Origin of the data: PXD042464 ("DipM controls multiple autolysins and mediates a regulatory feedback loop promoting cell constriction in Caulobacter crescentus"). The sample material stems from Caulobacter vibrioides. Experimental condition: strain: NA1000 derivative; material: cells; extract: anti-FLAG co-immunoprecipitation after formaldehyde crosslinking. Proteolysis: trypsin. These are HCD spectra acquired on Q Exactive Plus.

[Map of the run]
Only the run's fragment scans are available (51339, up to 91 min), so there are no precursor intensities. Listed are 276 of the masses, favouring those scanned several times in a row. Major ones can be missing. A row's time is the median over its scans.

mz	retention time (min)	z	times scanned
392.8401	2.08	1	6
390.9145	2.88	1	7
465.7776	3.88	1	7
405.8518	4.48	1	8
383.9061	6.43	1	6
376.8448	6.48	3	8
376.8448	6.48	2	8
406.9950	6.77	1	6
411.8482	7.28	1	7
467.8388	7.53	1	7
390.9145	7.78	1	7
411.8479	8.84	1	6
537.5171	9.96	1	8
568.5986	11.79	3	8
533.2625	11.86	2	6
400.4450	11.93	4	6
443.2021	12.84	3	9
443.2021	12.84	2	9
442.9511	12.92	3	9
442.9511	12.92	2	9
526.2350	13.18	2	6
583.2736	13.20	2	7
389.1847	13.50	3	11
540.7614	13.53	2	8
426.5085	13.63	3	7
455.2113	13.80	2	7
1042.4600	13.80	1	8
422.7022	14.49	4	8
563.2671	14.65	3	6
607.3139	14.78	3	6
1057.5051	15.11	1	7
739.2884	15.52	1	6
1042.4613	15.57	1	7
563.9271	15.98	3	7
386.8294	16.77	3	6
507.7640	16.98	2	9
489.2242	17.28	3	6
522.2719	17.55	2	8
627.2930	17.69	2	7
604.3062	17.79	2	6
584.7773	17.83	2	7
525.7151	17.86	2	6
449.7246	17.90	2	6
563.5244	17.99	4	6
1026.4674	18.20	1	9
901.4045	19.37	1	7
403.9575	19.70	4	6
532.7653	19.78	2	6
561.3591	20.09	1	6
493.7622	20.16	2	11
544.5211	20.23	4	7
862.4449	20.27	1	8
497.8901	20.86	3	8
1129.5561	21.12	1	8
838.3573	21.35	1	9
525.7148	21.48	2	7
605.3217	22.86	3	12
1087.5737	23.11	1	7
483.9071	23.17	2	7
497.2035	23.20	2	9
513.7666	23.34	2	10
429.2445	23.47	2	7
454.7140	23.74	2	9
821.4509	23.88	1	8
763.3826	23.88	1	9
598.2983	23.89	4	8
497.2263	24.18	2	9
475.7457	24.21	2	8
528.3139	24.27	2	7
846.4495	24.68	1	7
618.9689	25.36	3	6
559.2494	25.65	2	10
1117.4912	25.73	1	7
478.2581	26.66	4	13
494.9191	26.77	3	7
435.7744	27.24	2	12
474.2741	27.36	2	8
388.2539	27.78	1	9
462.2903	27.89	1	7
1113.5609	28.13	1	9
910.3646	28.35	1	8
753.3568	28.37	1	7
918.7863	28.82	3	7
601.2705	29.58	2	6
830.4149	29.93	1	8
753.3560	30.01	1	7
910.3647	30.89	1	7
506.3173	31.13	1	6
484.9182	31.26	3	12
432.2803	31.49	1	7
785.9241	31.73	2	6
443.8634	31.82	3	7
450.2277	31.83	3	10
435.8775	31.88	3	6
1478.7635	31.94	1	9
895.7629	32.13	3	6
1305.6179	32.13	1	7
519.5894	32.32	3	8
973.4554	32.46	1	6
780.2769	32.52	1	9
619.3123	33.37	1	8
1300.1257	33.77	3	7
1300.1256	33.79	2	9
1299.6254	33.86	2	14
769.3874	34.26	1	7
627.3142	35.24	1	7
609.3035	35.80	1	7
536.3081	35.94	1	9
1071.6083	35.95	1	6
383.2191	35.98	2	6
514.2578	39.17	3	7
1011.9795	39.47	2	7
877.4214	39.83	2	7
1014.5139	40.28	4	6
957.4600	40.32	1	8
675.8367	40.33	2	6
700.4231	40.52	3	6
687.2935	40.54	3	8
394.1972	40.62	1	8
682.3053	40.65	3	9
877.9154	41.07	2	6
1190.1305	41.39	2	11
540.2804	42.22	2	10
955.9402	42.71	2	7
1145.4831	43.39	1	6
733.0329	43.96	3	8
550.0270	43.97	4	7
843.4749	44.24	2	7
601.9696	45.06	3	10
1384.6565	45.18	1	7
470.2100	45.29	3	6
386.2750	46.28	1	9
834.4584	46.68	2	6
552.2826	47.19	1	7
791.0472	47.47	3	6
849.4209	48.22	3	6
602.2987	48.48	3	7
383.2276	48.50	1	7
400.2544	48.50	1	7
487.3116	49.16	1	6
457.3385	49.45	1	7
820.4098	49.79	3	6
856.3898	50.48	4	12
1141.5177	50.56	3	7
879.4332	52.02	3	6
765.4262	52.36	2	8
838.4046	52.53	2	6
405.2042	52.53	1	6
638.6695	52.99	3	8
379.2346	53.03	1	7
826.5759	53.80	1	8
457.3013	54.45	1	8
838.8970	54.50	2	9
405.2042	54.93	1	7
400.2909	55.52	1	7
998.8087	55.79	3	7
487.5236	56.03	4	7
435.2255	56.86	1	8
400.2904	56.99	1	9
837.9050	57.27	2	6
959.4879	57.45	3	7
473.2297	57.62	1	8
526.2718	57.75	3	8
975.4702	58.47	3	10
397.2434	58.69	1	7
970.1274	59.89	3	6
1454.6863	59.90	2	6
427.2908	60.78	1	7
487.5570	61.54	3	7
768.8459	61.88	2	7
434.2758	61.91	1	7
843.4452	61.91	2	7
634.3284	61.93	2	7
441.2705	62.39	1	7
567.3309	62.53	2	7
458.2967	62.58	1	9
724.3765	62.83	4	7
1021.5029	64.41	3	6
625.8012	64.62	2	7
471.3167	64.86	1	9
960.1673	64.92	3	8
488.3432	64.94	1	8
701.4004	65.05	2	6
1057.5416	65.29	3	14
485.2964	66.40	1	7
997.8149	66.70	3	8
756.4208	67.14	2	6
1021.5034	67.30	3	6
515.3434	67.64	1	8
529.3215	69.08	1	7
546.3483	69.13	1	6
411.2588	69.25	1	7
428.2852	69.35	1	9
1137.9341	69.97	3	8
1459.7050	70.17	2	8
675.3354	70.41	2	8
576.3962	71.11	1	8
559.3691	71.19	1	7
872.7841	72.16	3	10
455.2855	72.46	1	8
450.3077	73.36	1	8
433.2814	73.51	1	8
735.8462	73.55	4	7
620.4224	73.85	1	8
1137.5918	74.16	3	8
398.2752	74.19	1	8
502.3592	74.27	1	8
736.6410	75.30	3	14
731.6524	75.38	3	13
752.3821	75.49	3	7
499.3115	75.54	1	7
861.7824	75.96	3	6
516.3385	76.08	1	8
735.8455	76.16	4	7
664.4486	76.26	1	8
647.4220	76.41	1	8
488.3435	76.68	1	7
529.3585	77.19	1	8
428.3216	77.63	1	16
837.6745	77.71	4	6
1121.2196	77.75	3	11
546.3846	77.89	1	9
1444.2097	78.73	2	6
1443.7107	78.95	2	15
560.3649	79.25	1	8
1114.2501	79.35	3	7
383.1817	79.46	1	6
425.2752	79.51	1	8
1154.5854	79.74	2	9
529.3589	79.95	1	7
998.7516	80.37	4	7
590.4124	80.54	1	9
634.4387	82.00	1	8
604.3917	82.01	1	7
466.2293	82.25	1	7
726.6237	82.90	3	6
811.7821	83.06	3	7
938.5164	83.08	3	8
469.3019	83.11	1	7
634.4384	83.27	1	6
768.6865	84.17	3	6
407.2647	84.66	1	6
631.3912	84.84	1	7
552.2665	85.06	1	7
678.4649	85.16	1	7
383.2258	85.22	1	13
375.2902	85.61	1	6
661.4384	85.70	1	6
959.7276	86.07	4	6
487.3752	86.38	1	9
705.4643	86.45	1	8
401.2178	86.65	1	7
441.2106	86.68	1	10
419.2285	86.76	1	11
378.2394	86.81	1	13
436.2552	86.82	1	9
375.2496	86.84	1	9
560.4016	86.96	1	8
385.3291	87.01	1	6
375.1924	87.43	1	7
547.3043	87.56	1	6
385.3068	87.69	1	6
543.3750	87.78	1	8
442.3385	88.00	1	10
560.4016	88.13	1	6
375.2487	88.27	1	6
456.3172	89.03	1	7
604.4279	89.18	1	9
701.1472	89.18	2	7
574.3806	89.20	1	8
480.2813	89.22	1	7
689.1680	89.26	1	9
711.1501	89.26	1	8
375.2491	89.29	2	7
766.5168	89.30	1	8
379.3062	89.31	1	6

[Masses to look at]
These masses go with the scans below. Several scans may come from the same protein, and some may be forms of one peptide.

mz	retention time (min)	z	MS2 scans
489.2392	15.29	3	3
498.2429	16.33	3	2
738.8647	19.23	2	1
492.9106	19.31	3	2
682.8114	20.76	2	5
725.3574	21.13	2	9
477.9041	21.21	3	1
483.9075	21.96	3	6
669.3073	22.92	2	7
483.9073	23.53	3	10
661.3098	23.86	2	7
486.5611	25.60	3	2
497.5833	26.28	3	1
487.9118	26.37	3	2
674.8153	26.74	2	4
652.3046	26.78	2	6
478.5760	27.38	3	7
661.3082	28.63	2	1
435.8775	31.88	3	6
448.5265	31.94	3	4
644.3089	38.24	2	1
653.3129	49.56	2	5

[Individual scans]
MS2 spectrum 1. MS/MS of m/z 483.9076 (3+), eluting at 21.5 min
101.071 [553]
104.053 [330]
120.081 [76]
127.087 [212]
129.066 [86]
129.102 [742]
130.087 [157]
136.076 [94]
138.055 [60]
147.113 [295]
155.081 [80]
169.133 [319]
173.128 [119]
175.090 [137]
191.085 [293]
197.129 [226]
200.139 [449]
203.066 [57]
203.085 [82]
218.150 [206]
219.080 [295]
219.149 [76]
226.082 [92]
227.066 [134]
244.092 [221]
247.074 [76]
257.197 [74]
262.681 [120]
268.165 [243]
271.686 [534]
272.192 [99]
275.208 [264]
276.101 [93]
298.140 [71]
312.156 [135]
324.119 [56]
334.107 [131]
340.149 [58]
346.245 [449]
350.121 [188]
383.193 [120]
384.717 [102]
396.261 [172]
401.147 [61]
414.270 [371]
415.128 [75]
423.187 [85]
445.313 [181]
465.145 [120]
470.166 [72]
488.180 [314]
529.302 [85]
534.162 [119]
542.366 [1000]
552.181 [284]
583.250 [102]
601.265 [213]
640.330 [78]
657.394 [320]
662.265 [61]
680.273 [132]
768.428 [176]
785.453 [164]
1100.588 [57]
Identified fragments:
101.071	Imm-Q
104.053	Imm-M
129.102	y1-H2O
130.087	y1-NH3
147.113	y1
155.081	b2-CH4SO
169.133	PV-CO internal
175.090	AM-CO internal
191.085	a2
197.129	PV internal
200.139	AK internal
203.066	DS internal
203.085	AM internal
219.080	b2
244.092	QD internal
247.074	MD internal
257.197	y2-H2O
268.165	PVA internal
271.686	y5++
275.208	y2
312.156	DPV internal
334.107	MDS internal
346.245	y3
350.121	b3
383.193	DPVA internal
384.717	y7-NH3++
396.261	PVAK internal
401.147	b4-CH4SO
445.313	y4
465.145	b4
488.180	b5-CH4SO
542.366	y5
552.181	b5
601.265	b6-CH4SO
657.394	y6
768.428	y7-NH3
785.453	y7
1100.588	y10
Rank 1: M[Oxidation]AMDSLQDPVAKK
Estimated probability: 0.80
Competing matches: MAM[Oxidation]DSLQDPVAKK, probability 0.15
These differ only in where the modification sits.
Source protein: Soluble lytic murein transglycosylase SdpA (sdpA, A0A0H3C7P1)

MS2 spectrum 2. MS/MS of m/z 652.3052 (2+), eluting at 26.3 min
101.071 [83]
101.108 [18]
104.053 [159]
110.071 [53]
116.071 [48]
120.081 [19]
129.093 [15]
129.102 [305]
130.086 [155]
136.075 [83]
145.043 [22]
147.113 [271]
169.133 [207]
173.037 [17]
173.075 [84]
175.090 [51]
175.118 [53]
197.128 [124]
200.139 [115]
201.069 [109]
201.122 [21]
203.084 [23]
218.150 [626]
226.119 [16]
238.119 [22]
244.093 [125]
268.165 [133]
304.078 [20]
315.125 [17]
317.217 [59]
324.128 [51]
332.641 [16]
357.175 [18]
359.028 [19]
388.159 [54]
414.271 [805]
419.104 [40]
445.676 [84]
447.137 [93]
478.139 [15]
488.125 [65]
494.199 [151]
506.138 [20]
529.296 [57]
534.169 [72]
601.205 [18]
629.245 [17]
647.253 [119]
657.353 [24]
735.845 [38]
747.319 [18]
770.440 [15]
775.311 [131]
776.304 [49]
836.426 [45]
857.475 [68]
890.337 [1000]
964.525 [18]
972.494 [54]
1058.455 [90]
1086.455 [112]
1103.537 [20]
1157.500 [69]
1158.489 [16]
Identified fragments:
101.071	Imm-Q
101.108	Imm-K
104.053	Imm-M
129.102	y1-H2O
130.086	y1-NH3
147.113	y1
169.133	PV-CO internal
175.090	a2
197.128	PV internal
200.139	y2-H2O
201.122	y2-NH3
203.084	b2
218.150	y2
244.093	QD internal
268.165	PVA internal
317.217	y3
357.175	LQD internal
414.271	y4
447.137	b4
529.296	y5
534.169	b5
629.245	b6-H2O
647.253	b6
657.353	y6
747.319	a7
770.440	y7
775.311	b7
857.475	y8
890.337	b8
1086.455	b10
1157.500	b11
Rank 1: MAM[Oxidation]D[Dehydrated]SLQDPVAK
Estimated probability: 0.50
Competing matches: M[Oxidation]AMD[Dehydrated]SLQDPVAK, probability 0.20
These differ only in where the modification sits.
Source protein: Soluble lytic murein transglycosylase SdpA (sdpA, A0A0H3C7P1), if the peptide is right

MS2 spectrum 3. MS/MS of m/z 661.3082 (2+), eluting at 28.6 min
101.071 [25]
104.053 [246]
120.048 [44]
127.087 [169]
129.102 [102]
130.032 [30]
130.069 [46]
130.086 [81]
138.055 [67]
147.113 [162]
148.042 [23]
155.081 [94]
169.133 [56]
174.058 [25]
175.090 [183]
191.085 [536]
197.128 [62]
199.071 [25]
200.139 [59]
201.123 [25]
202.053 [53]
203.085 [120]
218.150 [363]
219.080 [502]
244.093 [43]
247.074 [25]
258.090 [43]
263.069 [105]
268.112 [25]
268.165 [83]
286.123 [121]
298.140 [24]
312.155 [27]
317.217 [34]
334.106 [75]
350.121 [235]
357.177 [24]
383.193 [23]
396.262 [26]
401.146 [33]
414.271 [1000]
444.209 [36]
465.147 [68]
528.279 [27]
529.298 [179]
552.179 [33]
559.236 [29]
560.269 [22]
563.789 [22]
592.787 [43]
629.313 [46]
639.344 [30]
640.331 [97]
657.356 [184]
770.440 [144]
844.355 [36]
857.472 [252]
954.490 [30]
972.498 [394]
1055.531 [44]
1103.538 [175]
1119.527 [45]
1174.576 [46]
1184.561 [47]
Identified fragments:
101.071	Imm-Q
104.053	Imm-M
120.048	a1
129.102	y1-H2O
130.086	y1-NH3
147.113	y1
155.081	b2-CH4SO
169.133	PV-CO internal
175.090	AM-CO internal
191.085	a2
197.128	PV internal
200.139	y2-H2O
201.123	y2-NH3
203.085	AM internal
218.150	y2
219.080	b2
244.093	QD internal
247.074	MD internal
268.165	PVA internal
286.123	b3-CH4SO
312.155	DPV internal
317.217	y3
334.106	MDS internal
350.121	b3
357.177	LQD internal
383.193	DPVA internal
396.262	y4-H2O
401.146	b4-CH4SO
414.271	y4
444.209	DSLQ internal
465.147	b4
529.298	y5
552.179	b5
629.313	prec-CH4SO++
639.344	y6-H2O
640.331	y6-NH3
657.356	y6
770.440	y7
844.355	b8-CH4SO
857.472	y8
954.490	y9-H2O
972.498	y9
1103.538	y10
1174.576	y11
Rank 1: M[Oxidation]AMDSLQDPVAK
Estimated probability: 0.99
Source protein: Soluble lytic murein transglycosylase SdpA (sdpA, A0A0H3C7P1)

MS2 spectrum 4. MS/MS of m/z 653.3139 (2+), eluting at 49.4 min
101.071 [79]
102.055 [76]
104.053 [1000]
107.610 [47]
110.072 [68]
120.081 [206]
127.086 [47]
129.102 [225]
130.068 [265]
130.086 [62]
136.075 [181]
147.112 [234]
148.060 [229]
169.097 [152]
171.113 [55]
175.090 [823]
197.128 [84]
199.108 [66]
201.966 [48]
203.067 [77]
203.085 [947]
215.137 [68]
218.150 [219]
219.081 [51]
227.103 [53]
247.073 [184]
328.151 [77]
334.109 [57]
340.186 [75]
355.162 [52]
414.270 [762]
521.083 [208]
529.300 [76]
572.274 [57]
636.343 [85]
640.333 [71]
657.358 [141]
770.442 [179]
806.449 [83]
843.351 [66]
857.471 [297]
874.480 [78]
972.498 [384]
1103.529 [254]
Against scan 3, the neutral mass is about 15.99 Da lighter. Recurring here: scan 3's y2, y4, y5, y6, y7, y8, y9 and y10. Shifted by that mass: scan 3's b2 to 203.085.
Identified fragments:
101.071	Imm-Q
104.053	Imm-M
129.102	y1-H2O
130.086	y1-NH3
147.112	y1
171.113	VA internal
175.090	a2
197.128	PV internal
203.067	DS internal
203.085	b2
218.150	y2
219.081	MD-CO internal
247.073	MD internal
334.109	MDS internal
414.270	y4
529.300	y5
640.333	y6-NH3
657.358	y6
770.442	y7
857.471	y8
972.498	y9
1103.529	y10
Rank 1: MAMDSLQDPVAK
Estimated probability: 0.99
Source protein: Soluble lytic murein transglycosylase SdpA (sdpA, A0A0H3C7P1)

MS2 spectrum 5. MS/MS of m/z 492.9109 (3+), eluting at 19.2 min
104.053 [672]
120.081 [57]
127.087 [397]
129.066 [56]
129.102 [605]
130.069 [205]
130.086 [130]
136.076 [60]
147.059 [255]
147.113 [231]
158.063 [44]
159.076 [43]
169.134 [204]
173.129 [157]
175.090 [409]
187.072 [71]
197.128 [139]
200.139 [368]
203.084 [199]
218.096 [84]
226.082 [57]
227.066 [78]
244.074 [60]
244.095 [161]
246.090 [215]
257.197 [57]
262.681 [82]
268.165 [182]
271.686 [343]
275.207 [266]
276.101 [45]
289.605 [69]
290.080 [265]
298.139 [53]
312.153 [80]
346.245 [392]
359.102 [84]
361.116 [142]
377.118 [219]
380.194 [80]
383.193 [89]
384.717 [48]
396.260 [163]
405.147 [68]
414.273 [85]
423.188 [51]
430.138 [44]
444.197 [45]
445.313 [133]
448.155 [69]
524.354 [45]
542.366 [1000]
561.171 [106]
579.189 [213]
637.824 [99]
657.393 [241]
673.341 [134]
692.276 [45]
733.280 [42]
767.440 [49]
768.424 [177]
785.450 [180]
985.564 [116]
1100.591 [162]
Identified fragments: none
Rank 1: unassigned

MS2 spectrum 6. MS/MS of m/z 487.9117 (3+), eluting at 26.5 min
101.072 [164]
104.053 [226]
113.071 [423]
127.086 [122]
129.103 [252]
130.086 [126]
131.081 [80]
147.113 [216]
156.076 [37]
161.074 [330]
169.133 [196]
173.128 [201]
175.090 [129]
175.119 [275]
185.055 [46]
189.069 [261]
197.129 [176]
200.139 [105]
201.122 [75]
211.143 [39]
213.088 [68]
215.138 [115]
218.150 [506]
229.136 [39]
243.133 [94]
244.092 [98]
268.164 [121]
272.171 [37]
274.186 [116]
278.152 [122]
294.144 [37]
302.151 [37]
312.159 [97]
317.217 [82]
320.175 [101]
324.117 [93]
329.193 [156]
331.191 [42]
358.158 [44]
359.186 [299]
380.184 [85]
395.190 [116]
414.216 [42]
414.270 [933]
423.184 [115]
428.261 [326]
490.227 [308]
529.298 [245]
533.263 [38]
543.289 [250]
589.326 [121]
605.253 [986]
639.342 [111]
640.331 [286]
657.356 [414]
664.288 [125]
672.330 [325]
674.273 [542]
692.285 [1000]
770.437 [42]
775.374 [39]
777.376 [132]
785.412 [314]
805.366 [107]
Relative to scan 4, this peptide measures about 156.10 Da heavier. Shared peaks include scan 4's y1, y2, y4, y5, y6 and y7. Shifted by that mass: scan 4's b2 to 359.186 (b3 here).
Identified fragments:
101.072	Imm-Q
104.053	Imm-M
129.103	y1-H2O
130.086	y1-NH3
147.113	y1
169.133	PV-CO internal
197.129	PV internal
200.139	y2-H2O
201.122	y2-NH3
213.088	DP internal
218.150	y2
244.092	QD internal
268.164	PVA internal
317.217	y3
320.175	y6-H2O++
331.191	a3
359.186	b3
414.270	y4
490.227	b4
529.298	y5
605.253	b5
639.342	y6-H2O
640.331	y6-NH3
657.356	y6
664.288	a6
674.273	b6-H2O
692.285	b6
770.437	y7
777.376	a7
805.366	b7
Rank 1: RMAMDSLQDPVAK
Estimated probability: 0.99
Source protein: Soluble lytic murein transglycosylase SdpA (sdpA, A0A0H3C7P1)

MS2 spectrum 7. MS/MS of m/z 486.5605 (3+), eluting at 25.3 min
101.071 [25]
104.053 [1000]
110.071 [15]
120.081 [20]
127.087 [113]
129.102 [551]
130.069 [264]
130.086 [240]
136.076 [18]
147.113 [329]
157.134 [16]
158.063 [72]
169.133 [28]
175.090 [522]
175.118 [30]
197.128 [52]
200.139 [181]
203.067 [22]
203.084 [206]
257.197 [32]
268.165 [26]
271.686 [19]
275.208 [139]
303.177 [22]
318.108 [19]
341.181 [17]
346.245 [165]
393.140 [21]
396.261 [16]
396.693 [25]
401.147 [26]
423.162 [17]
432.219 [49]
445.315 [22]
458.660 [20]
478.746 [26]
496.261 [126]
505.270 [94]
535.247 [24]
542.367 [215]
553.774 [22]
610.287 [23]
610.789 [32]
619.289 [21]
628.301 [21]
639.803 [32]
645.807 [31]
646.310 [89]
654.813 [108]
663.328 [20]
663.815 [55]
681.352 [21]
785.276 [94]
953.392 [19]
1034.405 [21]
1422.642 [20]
Against scan 4, the neutral mass is about 152.05 Da heavier. Recurring here: scan 4's b2 and y1. Moved by the same mass: that scan's y5 to 681.352 (y6 here).
Identified fragments:
101.071	Imm-Q
104.053	Imm-M
129.102	y1-H2O
130.086	y1-NH3
147.113	y1
169.133	PV-CO internal
175.090	a2
197.128	PV internal
200.139	AK internal
203.067	DS internal
203.084	b2
257.197	y2-H2O
268.165	PVA internal
271.686	y5++
275.208	y2
341.181	y6++
346.245	y3
396.261	PVAK internal
396.693	y7-NH3++
445.315	y4
496.261	y9-H2O++
505.270	y9++
542.367	y5
553.774	y10-H2O++
619.289	y11-H2O++
628.301	y11++
654.813	y12-H2O++
663.815	y12++
681.352	y6
Rank 1: MAMDSLQDPVAKK with an aluminium ion in place of three protons (+23.958 Da); the site is not settled
Estimated probability: 0.90
Source protein: Soluble lytic murein transglycosylase SdpA (sdpA, A0A0H3C7P1)

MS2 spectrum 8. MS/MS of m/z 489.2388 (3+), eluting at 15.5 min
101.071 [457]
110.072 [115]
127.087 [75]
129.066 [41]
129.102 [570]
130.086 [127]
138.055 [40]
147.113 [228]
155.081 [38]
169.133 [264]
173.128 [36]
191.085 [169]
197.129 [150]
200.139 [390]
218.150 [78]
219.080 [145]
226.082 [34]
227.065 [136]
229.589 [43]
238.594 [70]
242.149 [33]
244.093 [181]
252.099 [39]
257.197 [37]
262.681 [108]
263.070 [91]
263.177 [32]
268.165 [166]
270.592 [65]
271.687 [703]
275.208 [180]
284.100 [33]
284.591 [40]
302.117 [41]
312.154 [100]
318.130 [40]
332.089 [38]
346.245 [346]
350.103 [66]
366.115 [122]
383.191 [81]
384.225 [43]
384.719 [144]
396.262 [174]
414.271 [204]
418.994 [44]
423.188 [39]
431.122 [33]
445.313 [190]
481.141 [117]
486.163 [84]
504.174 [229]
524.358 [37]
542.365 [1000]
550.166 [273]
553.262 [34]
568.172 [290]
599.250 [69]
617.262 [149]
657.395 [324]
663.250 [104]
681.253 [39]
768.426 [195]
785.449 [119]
Against scan 7, the neutral mass is about 8.03 Da heavier. Shared peaks include that scan's y1, y2, y3, y4, y5 and y5++.
Identified fragments:
101.071	Imm-Q
129.102	y1-H2O
130.086	y1-NH3
147.113	y1
155.081	b2-CH4SO
169.133	PV-CO internal
191.085	a2
197.129	PV internal
200.139	AK internal
219.080	b2
242.149	LQ internal
244.093	QD internal
257.197	y2-H2O
263.070	M[Oxidation]D internal
263.177	y5-NH3++
268.165	PVA internal
271.687	y5++
275.208	y2
302.117	b3-CH4SO
312.154	DPV internal
332.089	M[Oxidation]DS-H2O internal
346.245	y3
350.103	M[Oxidation]DS internal
366.115	b3
383.191	DPVA internal
384.225	y7-H2O++
384.719	y7-NH3++
396.262	PVAK internal
445.313	y4
481.141	b4
504.174	b5-CH4SO
542.365	y5
550.166	b5-H2O
568.172	b5
617.262	b6-CH4SO
657.395	y6
663.250	b6-H2O
681.253	b6
768.426	y7-NH3
785.449	y7
Rank 1: M[Oxidation]AM[Oxidation]DSLQDPVAKK
Estimated probability: 0.99
Source protein: Soluble lytic murein transglycosylase SdpA (sdpA, A0A0H3C7P1)

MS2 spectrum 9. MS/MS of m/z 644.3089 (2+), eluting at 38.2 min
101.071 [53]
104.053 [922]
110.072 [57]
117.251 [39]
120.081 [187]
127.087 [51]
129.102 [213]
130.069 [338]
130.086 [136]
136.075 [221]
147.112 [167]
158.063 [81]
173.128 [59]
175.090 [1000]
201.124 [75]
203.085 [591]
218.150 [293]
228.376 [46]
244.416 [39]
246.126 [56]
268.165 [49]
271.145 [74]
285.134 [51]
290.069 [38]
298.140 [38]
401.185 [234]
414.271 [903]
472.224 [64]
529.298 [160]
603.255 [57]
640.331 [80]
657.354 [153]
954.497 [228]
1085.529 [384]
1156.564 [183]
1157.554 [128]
Against scan 4, this peptide measures about 18.01 Da lighter. Shared peaks include scan 4's b2, y1, y2, y4, y5 and y6. Shifted by that mass: scan 4's y9 to 954.497, y10 to 1085.529.
Identified fragments:
101.071	Imm-Q
104.053	Imm-M
129.102	y1-H2O
130.086	y1-NH3
147.112	y1
175.090	a2
201.124	y2-NH3
203.085	b2
218.150	y2
268.165	PVA internal
298.140	D[Dehydrated]SL internal
414.271	y4
529.298	y5
640.331	y6-NH3
657.354	y6
954.497	y9
1085.529	y10
1156.564	y11
Rank 1: MAMD[Dehydrated]SLQDPVAK
Estimated probability: 0.70
Competing matches: MAMDS[Dehydrated]LQDPVAK, probability 0.15
These differ only in where the modification sits.
Source protein: Soluble lytic murein transglycosylase SdpA (sdpA, A0A0H3C7P1)

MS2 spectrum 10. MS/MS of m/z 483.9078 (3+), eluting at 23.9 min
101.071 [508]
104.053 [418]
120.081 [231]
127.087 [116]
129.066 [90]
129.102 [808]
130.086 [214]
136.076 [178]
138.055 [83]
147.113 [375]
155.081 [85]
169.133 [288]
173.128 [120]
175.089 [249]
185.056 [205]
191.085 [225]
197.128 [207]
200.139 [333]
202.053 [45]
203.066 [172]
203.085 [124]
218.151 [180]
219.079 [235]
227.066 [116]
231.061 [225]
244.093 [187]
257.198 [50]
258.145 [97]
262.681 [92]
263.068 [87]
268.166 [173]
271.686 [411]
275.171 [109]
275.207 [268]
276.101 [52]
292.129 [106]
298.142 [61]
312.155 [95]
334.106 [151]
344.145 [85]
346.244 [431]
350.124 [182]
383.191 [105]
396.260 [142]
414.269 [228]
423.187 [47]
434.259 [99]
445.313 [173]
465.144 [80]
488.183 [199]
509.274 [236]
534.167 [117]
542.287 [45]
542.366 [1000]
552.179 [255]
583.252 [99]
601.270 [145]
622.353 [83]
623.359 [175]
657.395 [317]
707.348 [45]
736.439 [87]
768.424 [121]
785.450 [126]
Compared with scan 8, the neutral mass is about 15.99 Da lighter. Recurring here: that scan's y1, y2, y3, y4, y5, y5++, y6 and y7. Moved by the same mass: scan 8's b4 to 465.144, b5 to 552.179.
Identified fragments:
101.071	Imm-Q
104.053	Imm-M
129.102	y1-H2O
130.086	y1-NH3
147.113	y1
155.081	b2-CH4SO
169.133	PV-CO internal
175.089	AM-CO internal
185.056	DS-H2O internal
191.085	a2
197.128	PV internal
200.139	AK internal
203.066	DS internal
203.085	AM internal
219.079	b2
244.093	QD internal
257.198	y2-H2O
268.166	PVA internal
271.686	y5++
275.207	y2
312.155	DPV internal
334.106	MDS internal
346.244	y3
383.191	DPVA internal
396.260	PVAK internal
445.313	y4
465.144	b4
488.183	b5-CH4SO
534.167	b5-H2O
542.287	y10-NH3++
542.366	y5
552.179	b5
657.395	y6
768.424	y7-NH3
785.450	y7
Rank 1: M[Oxidation]AMDSLQDPVAKK
Estimated probability: 0.85
Competing matches: MAM[Oxidation]DSLQDPVAKK, probability 0.15
These differ only in where the modification sits.
Source protein: Soluble lytic murein transglycosylase SdpA (sdpA, A0A0H3C7P1)

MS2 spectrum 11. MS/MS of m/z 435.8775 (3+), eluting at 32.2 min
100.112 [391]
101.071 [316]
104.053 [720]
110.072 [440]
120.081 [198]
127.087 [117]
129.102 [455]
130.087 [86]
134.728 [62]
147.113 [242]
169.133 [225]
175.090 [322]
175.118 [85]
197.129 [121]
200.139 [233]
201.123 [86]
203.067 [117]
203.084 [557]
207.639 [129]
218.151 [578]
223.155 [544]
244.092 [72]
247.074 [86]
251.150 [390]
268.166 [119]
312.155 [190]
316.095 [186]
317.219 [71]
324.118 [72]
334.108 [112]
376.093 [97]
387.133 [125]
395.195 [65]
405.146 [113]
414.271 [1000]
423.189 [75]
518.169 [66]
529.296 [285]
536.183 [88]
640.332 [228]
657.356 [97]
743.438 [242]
The same neutral mass as scan 4, in a different charge state, but 17 min earlier. Shared peaks include scan 4's b2, y1, y2, y4, y5 and y6.
Identified fragments:
101.071	Imm-Q
104.053	Imm-M
129.102	y1-H2O
130.087	y1-NH3
147.113	y1
169.133	PV-CO internal
175.090	a2
197.129	PV internal
200.139	y2-H2O
201.123	y2-NH3
203.067	DS internal
203.084	b2
207.639	y4++
218.151	y2
244.092	QD internal
247.074	MD internal
268.166	PVA internal
312.155	DPV internal
316.095	MDS-H2O internal
317.219	y3
334.108	MDS internal
405.146	AMDS internal
414.271	y4
518.169	b5-H2O
529.296	y5
536.183	b5
640.332	y6-NH3
657.356	y6
Rank 1: MAMDSLQDPVAK
Estimated probability: 0.99
Source protein: Soluble lytic murein transglycosylase SdpA (sdpA, A0A0H3C7P1)

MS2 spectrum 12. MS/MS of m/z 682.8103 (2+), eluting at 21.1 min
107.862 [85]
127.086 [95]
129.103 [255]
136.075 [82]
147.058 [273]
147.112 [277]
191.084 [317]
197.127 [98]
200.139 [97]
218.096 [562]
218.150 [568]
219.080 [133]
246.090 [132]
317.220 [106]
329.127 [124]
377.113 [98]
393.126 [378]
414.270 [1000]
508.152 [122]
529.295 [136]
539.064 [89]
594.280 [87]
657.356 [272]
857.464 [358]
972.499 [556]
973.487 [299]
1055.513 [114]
Compared with scan 3, this peptide measures about 43.00 Da heavier. The peaks in common include scan 3's y1, y2, y3, y4, y5, y6, y8 and y9. Shifted by that mass: scan 3's b3 to 393.126, b4 to 508.152.
Identified fragments:
129.103	y1-H2O
147.058	a1
147.112	y1
191.084	AM[Oxidation]-CO internal
197.127	PV internal
200.139	y2-H2O
218.096	a2
218.150	y2
219.080	AM[Oxidation] internal
246.090	b2
317.220	y3
329.127	b3-CH4SO
393.126	b3
414.270	y4
508.152	b4
529.295	y5
657.356	y6
857.464	y8
972.499	y9
Rank 1: [Carbamyl]-MAM[Oxidation]DSLQDPVAK
Estimated probability: 0.85
Competing matches: [Carbamyl]-M[Oxidation]AMDSLQDPVAK, probability 0.05
These differ only in where the modification sits.
Source protein: Soluble lytic murein transglycosylase SdpA (sdpA, A0A0H3C7P1)

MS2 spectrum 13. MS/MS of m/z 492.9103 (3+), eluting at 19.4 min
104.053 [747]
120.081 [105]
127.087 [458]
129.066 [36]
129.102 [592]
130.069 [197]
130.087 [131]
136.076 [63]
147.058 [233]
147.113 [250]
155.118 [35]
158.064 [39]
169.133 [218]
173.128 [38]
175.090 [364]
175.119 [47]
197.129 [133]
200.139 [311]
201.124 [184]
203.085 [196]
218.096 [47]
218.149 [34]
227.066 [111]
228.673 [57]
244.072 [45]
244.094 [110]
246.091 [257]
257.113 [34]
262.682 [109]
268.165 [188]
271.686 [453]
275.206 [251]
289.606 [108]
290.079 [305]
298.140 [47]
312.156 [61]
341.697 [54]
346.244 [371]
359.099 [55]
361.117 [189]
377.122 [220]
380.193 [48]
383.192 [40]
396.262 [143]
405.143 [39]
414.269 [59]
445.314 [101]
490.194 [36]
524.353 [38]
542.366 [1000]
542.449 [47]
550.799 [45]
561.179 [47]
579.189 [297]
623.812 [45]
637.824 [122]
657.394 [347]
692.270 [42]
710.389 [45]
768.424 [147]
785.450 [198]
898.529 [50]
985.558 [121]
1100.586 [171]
Relative to scan 8, the neutral mass is about 11.01 Da heavier. Shared peaks include that scan's y1, y2, y3, y4, y5, y5++, y6 and y7. Moved by the same mass: that scan's b5 to 579.189, b6 to 692.270.
Identified fragments:
104.053	Imm-M
129.102	y1-H2O
130.087	y1-NH3
147.058	a1
147.113	y1
169.133	PV-CO internal
173.128	SL-CO internal
175.090	AM-CO internal
197.129	PV internal
200.139	AK internal
201.124	SL internal
203.085	AM internal
218.096	a2
244.094	QD internal
246.091	b2
268.165	PVA internal
271.686	y5++
275.206	y2
312.156	DPV internal
346.244	y3
383.192	DPVA internal
396.262	PVAK internal
405.143	AMDS internal
445.314	y4
542.366	y5
550.799	y10++
561.179	b5-H2O
579.189	b5
657.394	y6
692.270	b6
768.424	y7-NH3
785.450	y7
898.529	y8
985.558	y9
1100.586	y10
Rank 1: [Carbamyl]-MAMDSLQDPVAKK
Estimated probability: 0.75
Source protein: Soluble lytic murein transglycosylase SdpA (sdpA, A0A0H3C7P1), if the peptide is right

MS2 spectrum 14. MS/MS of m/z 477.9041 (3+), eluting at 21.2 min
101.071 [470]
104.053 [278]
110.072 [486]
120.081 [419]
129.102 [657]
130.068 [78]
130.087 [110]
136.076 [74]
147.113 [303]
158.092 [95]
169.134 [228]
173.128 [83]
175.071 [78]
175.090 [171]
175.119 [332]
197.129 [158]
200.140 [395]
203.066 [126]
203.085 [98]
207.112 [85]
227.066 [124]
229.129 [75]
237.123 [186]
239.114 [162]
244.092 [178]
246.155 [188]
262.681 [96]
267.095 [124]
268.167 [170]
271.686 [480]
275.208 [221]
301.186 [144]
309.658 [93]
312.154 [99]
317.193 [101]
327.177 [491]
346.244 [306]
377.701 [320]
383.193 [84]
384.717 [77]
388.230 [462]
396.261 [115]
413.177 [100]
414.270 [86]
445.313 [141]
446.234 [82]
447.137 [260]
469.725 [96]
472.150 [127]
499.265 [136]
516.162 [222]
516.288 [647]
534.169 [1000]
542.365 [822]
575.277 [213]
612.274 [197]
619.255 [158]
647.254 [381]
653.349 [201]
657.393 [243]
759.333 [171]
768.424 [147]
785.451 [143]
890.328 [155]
Relative to scan 10, this peptide measures about 18.01 Da lighter. The peaks in common include scan 10's y1, y2, y3, y4, y5, y5++, y6 and y7. Moved by the same mass: scan 10's b4 to 447.137, b5 to 534.169.
Identified fragments:
101.071	Imm-Q
104.053	Imm-M
129.102	y1-H2O
130.087	y1-NH3
147.113	y1
175.090	a2
203.085	b2
268.167	PVA internal
271.686	y5++
275.208	y2
312.154	DPV internal
346.244	y3
383.193	DPVA internal
384.717	y7-NH3++
396.261	PVAK internal
445.313	y4
447.137	b4
516.162	b5-H2O
534.169	b5
542.365	y5
619.255	a6
647.254	b6
657.393	y6
768.424	y7-NH3
785.451	y7
Rank 1: MAM[Oxidation]D[Dehydrated]SLQDPVAKK
Estimated probability: 0.75
Competing matches: M[Oxidation]AMD[Dehydrated]SLQDPVAKK, probability 0.10; MAM[Oxidation]DS[Dehydrated]LQDPVAKK, probability 0.05
These differ only in where the modification sits.
Source protein: Soluble lytic murein transglycosylase SdpA (sdpA, A0A0H3C7P1)

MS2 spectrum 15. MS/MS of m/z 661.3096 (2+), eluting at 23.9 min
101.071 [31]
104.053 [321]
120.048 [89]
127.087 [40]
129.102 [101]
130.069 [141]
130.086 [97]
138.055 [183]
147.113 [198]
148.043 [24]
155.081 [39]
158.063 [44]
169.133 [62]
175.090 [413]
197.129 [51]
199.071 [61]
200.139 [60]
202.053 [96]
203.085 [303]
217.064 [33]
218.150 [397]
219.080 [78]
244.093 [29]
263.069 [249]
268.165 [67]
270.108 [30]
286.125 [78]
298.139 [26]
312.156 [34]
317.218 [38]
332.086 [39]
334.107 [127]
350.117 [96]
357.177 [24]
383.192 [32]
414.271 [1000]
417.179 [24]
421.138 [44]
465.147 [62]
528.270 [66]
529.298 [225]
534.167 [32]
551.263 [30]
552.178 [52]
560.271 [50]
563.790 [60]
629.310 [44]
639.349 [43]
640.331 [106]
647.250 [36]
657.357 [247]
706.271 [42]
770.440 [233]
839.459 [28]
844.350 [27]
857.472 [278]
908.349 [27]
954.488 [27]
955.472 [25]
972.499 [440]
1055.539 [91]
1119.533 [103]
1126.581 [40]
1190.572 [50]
The same precursor as scan 3, but 5 min earlier. A modification may sit on another residue here, which would move the fragments between the two sites. The peaks in common include scan 3's y2, y3, y4, y5, y6, y7, y8 and y9.
Identified fragments:
101.071	Imm-Q
104.053	Imm-M
129.102	y1-H2O
130.086	y1-NH3
147.113	y1
169.133	PV-CO internal
175.090	a2
197.129	PV internal
200.139	y2-H2O
203.085	b2
218.150	y2
219.080	AM[Oxidation] internal
244.093	QD internal
263.069	M[Oxidation]D internal
268.165	PVA internal
312.156	DPV internal
317.218	y3
334.107	AM[Oxidation]D internal
350.117	b3
357.177	LQD internal
383.192	DPVA internal
414.271	y4
421.138	AM[Oxidation]DS internal
465.147	b4
528.270	y10-CH4SO++
529.298	y5
534.167	b5-H2O
551.263	y10-H2O++
552.178	b5
560.271	y10++
629.310	prec-CH4SO++
639.349	y6-H2O
640.331	y6-NH3
647.250	b6-H2O
657.357	y6
770.440	y7
839.459	y8-H2O
844.350	b8-CH4SO
857.472	y8
908.349	b8
954.488	y9-H2O
955.472	y9-NH3
972.499	y9
1055.539	y10-CH4SO
1119.533	y10
1126.581	y11-CH4SO
1190.572	y11
Rank 1: MAM[Oxidation]DSLQDPVAK
Estimated probability: 0.99
Source protein: Soluble lytic murein transglycosylase SdpA (sdpA, A0A0H3C7P1)

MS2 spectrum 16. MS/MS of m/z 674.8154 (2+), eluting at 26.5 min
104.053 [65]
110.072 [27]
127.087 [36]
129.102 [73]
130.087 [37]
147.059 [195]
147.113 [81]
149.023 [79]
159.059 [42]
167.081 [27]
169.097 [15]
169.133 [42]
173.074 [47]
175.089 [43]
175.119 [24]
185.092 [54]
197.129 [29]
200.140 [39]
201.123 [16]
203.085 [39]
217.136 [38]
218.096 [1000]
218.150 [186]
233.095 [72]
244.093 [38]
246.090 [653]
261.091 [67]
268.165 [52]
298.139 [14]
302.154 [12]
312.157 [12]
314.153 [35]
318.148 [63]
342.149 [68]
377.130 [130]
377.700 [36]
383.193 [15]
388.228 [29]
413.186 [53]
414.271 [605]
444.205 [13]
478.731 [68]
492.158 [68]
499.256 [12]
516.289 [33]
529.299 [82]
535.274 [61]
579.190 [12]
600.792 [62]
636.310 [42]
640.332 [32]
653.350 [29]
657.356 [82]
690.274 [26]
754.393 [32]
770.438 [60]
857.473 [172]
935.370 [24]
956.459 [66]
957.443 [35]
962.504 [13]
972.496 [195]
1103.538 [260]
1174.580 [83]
Compared with scan 12, the neutral mass is about 15.99 Da lighter. The peaks in common include that scan's b2, y1, y2, y4, y5, y6, y8 and y9. Shifted by that mass: that scan's b3 to 377.130, b4 to 492.158.
Identified fragments:
104.053	Imm-M
129.102	y1-H2O
130.087	y1-NH3
147.059	a1
147.113	y1
169.133	PV-CO internal
175.089	AM-CO internal
197.129	PV internal
200.140	y2-H2O
201.123	y2-NH3
203.085	AM internal
218.096	a2
218.150	y2
244.093	QD internal
246.090	b2
268.165	PVA internal
312.157	DPV internal
377.130	b3
383.193	DPVA internal
414.271	y4
444.205	DSLQ internal
492.158	b4
529.299	y5
579.190	b5
640.332	y6-NH3
657.356	y6
770.438	y7
857.473	y8
972.496	y9
1103.538	y10
1174.580	y11
Rank 1: [Carbamyl]-MAMDSLQDPVAK
Estimated probability: 0.85
Source protein: Soluble lytic murein transglycosylase SdpA (sdpA, A0A0H3C7P1)

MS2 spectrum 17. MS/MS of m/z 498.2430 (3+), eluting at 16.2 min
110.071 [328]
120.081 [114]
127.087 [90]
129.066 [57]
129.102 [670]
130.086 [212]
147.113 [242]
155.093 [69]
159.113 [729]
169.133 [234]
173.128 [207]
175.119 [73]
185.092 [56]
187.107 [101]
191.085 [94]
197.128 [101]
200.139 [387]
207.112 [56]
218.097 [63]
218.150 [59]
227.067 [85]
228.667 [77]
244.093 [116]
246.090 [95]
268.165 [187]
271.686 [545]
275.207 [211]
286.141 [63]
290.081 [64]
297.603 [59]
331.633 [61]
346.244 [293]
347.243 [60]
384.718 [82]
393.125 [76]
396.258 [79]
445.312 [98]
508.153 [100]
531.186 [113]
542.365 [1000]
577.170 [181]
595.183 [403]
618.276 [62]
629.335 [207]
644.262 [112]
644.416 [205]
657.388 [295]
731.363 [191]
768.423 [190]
Compared with scan 8, this peptide measures about 27.01 Da heavier. Shared peaks include that scan's y1, y2, y3, y4, y5, y5++ and y6. Moved by the same mass: scan 8's b2 to 246.090, b3 to 393.125, b4 to 508.153, b5 to 595.183.
Identified fragments:
129.102	y1-H2O
130.086	y1-NH3
147.113	y1
169.133	PV-CO internal
197.128	PV internal
200.139	AK internal
218.097	a2
244.093	QD internal
246.090	b2
268.165	PVA internal
271.686	y5++
275.207	y2
346.244	y3
384.718	y7-NH3++
393.125	b3
396.258	PVAK internal
445.312	y4
508.153	b4
531.186	b5-CH4SO
542.365	y5
577.170	b5-H2O
595.183	b5
657.388	y6
768.423	y7-NH3
Rank 1: [Carbamyl]-MAM[Oxidation]DSLQDPVAKK
Estimated probability: 0.75
Competing matches: [Carbamyl]-M[Oxidation]AMDSLQDPVAKK, probability 0.10
These differ only in where the modification sits.
Source protein: Soluble lytic murein transglycosylase SdpA (sdpA, A0A0H3C7P1)

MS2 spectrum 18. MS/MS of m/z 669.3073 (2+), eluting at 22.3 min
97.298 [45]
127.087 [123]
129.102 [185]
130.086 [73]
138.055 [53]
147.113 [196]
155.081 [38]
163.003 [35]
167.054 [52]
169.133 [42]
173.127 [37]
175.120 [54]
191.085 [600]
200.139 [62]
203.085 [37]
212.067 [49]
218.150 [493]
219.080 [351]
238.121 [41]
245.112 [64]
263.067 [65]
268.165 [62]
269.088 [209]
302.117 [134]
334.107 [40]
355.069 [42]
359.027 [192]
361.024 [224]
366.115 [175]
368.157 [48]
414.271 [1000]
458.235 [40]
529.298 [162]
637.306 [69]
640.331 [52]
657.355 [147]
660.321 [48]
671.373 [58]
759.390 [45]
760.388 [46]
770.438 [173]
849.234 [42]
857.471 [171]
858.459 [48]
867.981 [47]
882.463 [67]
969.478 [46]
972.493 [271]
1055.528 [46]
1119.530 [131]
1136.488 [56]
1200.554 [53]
Against scan 15, the neutral mass is about 16.00 Da heavier. The peaks in common include that scan's y2, y4, y5, y6, y7, y8, y9 and y10. Moved by the same mass: scan 15's b2 to 219.080, b3 to 366.115.
Identified fragments:
129.102	y1-H2O
130.086	y1-NH3
147.113	y1
155.081	b2-CH4SO
191.085	a2
200.139	y2-H2O
218.150	y2
219.080	b2
263.067	M[Oxidation]D internal
268.165	PVA internal
302.117	b3-CH4SO
334.107	AM[Oxidation]D internal
366.115	b3
414.271	y4
529.298	y5
637.306	prec-CH4SO++
640.331	y6-NH3
657.355	y6
770.438	y7
857.471	y8
972.493	y9
1119.530	y10
Rank 1: M[Oxidation]AM[Oxidation]DSLQDPVAK
Estimated probability: 0.99
Source protein: Soluble lytic murein transglycosylase SdpA (sdpA, A0A0H3C7P1)

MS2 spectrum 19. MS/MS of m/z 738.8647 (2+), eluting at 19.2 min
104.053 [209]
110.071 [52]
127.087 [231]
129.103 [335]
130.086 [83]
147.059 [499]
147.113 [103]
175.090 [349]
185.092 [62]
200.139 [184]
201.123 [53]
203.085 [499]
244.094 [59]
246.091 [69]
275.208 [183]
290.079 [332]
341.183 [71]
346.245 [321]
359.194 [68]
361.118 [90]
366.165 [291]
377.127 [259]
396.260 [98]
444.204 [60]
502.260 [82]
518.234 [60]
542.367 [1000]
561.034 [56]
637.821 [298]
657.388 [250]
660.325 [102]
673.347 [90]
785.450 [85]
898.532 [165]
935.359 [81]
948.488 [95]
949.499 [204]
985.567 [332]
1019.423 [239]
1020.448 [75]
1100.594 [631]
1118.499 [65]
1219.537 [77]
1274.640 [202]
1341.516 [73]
Identified fragments: none
Rank 1: no peptide assigned

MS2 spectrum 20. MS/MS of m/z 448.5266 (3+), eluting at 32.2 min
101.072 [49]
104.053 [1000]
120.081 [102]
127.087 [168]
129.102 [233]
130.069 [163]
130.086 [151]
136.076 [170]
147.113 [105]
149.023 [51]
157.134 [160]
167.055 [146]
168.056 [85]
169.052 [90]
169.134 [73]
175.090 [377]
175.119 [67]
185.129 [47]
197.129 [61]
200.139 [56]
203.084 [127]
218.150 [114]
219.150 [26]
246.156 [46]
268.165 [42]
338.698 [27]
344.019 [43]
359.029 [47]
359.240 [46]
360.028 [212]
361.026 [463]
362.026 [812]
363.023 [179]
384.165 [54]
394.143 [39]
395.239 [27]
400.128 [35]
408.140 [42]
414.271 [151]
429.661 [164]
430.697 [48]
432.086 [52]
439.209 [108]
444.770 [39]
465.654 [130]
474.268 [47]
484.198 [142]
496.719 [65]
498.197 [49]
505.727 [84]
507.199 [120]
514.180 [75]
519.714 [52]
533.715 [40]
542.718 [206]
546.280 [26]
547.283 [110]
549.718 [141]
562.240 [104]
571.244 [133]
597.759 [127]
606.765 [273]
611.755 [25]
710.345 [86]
Relative to scan 4, the neutral mass is about 37.94 Da heavier. Recurring here: that scan's b2, y1, y2 and y4.
Identified fragments:
101.072	Imm-Q
104.053	Imm-M
129.102	y1-H2O
130.086	y1-NH3
147.113	y1
175.090	a2
200.139	y2-H2O
203.084	b2
218.150	y2
268.165	PVA internal
414.271	y4
496.719	y9-H2O++
505.727	y9++
562.240	y10-H2O++
571.244	y10++
597.759	y11-H2O++
606.765	y11++
Rank 1: MAMDSLQDPVAK with a calcium ion in place of two protons (+37.947 Da) (unlocalised)
Estimated probability: 0.90
Source protein: Soluble lytic murein transglycosylase SdpA (sdpA, A0A0H3C7P1)

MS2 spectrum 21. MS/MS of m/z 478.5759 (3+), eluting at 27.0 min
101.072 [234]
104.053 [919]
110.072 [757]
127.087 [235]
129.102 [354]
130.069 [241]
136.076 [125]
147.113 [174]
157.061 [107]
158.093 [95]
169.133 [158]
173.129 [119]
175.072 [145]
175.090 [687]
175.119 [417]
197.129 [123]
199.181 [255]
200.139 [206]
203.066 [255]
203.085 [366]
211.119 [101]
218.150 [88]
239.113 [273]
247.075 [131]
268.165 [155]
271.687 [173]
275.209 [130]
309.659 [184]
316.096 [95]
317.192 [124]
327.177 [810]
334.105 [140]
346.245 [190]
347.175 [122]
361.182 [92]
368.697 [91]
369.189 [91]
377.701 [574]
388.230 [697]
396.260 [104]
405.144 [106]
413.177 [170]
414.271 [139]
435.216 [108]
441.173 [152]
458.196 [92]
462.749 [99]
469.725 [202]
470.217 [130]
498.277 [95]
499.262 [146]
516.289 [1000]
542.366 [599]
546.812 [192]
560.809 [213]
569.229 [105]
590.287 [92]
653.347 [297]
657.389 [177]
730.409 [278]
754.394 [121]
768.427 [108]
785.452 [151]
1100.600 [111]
Relative to scan 10, the neutral mass is about 16.00 Da lighter. Recurring here: scan 10's y1, y2, y3, y5, y5++, y6 and y7. Shifted by that mass: that scan's b2 to 203.085.
Identified fragments:
101.072	Imm-Q
104.053	Imm-M
129.102	y1-H2O
147.113	y1
175.090	a2
203.085	b2
268.165	PVA internal
271.687	y5++
275.209	y2
316.096	MDS-H2O internal
334.105	MDS internal
346.245	y3
396.260	PVAK internal
405.144	AMDS internal
542.366	y5
657.389	y6
768.427	y7-NH3
785.452	y7
1100.600	y10
Rank 1: MAMDSLQDPVAKK
Estimated probability: 0.99
Source protein: Soluble lytic murein transglycosylase SdpA (sdpA, A0A0H3C7P1)

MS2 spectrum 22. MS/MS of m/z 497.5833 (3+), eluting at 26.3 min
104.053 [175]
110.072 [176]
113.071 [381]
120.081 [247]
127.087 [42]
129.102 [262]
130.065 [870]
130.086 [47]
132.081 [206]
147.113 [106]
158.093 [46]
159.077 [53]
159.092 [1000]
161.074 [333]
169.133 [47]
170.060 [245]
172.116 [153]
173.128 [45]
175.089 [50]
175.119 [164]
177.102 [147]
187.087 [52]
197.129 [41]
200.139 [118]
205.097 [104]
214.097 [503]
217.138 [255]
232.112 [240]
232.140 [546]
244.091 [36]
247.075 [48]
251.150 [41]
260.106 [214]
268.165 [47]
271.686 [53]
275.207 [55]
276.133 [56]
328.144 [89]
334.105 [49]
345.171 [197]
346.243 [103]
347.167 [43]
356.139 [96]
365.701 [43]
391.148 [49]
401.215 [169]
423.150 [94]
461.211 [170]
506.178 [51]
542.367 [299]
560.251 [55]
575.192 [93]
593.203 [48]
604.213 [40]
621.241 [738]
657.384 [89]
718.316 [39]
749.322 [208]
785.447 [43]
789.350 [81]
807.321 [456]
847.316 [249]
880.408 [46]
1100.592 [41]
Identified fragments:
104.053	Imm-M
129.102	y1-H2O
130.086	y1-NH3
147.113	y1
161.074	a1
232.112	a2
260.106	b2
271.686	y5++
275.207	y2
346.243	y3
391.148	b3
506.178	b4
542.367	y5
575.192	b5-H2O
593.203	b5
657.384	y6
785.447	y7
1100.592	y10
Rank 1: [Carbamidomethyl]-MAMDSLQDPVAKK
Estimated probability: 0.45
Competing matches: M[Carbamidomethyl]AMDSLQDPVAKK, probability 0.25
These differ only in where the modification sits.
Source protein: Soluble lytic murein transglycosylase SdpA (sdpA, A0A0H3C7P1), if the peptide is right

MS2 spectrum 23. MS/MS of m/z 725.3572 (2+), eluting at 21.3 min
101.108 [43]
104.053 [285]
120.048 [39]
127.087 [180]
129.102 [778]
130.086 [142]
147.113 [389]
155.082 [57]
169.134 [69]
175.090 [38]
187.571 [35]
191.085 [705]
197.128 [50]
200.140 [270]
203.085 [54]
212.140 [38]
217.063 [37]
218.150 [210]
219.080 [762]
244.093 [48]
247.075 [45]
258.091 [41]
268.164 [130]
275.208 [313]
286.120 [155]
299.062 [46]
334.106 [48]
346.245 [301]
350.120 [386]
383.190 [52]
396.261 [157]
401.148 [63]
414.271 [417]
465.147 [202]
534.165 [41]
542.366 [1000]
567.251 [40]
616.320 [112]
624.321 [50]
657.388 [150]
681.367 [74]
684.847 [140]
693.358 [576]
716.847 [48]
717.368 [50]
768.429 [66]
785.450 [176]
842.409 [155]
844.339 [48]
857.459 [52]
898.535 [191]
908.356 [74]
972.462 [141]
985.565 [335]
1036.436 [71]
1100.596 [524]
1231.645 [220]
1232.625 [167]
Same neutral mass as scan 10, at another charge, but 3 min earlier. Shared peaks include scan 10's b2, b4, y1, y2, y3, y5, y6 and y7.
Identified fragments:
101.108	Imm-K
104.053	Imm-M
120.048	a1
129.102	y1-H2O
130.086	y1-NH3
147.113	y1
155.082	b2-CH4SO
169.134	PV-CO internal
175.090	AM-CO internal
191.085	a2
197.128	PV internal
200.140	AK internal
203.085	AM internal
219.080	b2
244.093	QD internal
247.075	MD internal
268.164	PVA internal
275.208	y2
286.120	b3-CH4SO
334.106	MDS internal
346.245	y3
350.120	b3
383.190	DPVA internal
396.261	PVAK internal
401.148	b4-CH4SO
465.147	b4
534.165	b5-H2O
542.366	y5
616.320	y11++
657.388	y6
693.358	prec-CH4SO++
716.847	prec-NH3++
768.429	y7-NH3
785.450	y7
898.535	y8
908.356	b8
985.565	y9
1100.596	y10
1231.645	y11
Rank 1: M[Oxidation]AMDSLQDPVAKK
Estimated probability: 0.98
Source protein: Soluble lytic murein transglycosylase SdpA (sdpA, A0A0H3C7P1)

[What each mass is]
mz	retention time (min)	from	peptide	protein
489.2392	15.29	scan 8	M[Oxidation]AM[Oxidation]DSLQDPVAKK	sdpA
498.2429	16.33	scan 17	[Carbamyl]-MAM[Oxidation]DSLQDPVAKK (site uncertain)	sdpA
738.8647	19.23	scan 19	unlabelled	-
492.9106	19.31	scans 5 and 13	[Carbamyl]-MAMDSLQDPVAKK (uncertain)	sdpA, if the peptide is right
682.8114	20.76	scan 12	[Carbamyl]-MAM[Oxidation]DSLQDPVAK (site uncertain)	sdpA
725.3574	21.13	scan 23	M[Oxidation]AMDSLQDPVAKK	sdpA
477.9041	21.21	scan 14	MAM[Oxidation]D[Dehydrated]SLQDPVAKK (site uncertain)	sdpA
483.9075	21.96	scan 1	M[Oxidation]AMDSLQDPVAKK (site uncertain)	sdpA
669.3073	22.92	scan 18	M[Oxidation]AM[Oxidation]DSLQDPVAK	sdpA
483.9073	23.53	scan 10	M[Oxidation]AMDSLQDPVAKK (site uncertain)	sdpA
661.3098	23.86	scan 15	MAM[Oxidation]DSLQDPVAK	sdpA
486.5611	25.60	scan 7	MAMDSLQDPVAKK with an aluminium ion in place of three protons (+23.958 Da) (unlocalised)	sdpA
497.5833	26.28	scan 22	[Carbamidomethyl]-MAMDSLQDPVAKK (only a guess)	sdpA, if the peptide is right
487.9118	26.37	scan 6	RMAMDSLQDPVAK	sdpA
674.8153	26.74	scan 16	[Carbamyl]-MAMDSLQDPVAK	sdpA
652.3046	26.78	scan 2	MAM[Oxidation]D[Dehydrated]SLQDPVAK (only a guess)	sdpA, if the peptide is right
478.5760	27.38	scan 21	MAMDSLQDPVAKK	sdpA
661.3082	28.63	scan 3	M[Oxidation]AMDSLQDPVAK	sdpA
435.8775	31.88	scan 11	MAMDSLQDPVAK	sdpA
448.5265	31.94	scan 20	MAMDSLQDPVAK with a calcium ion in place of two protons (+37.947 Da); the site is not settled	sdpA
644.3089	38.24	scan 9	MAMD[Dehydrated]SLQDPVAK (site uncertain)	sdpA
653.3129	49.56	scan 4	MAMDSLQDPVAK	sdpA

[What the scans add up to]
- Scans 1, 3, 4, 6, 7, 8, 9, 10, 11, 12, 14, 15, 16, 17, 18, 20, 21 and 23: 3 peptides of Soluble lytic murein transglycosylase SdpA (sdpA, A0A0H3C7P1). These scans cover residues 75-88 of its 699 residues. Scans 2, 13 and 22 may belong here too.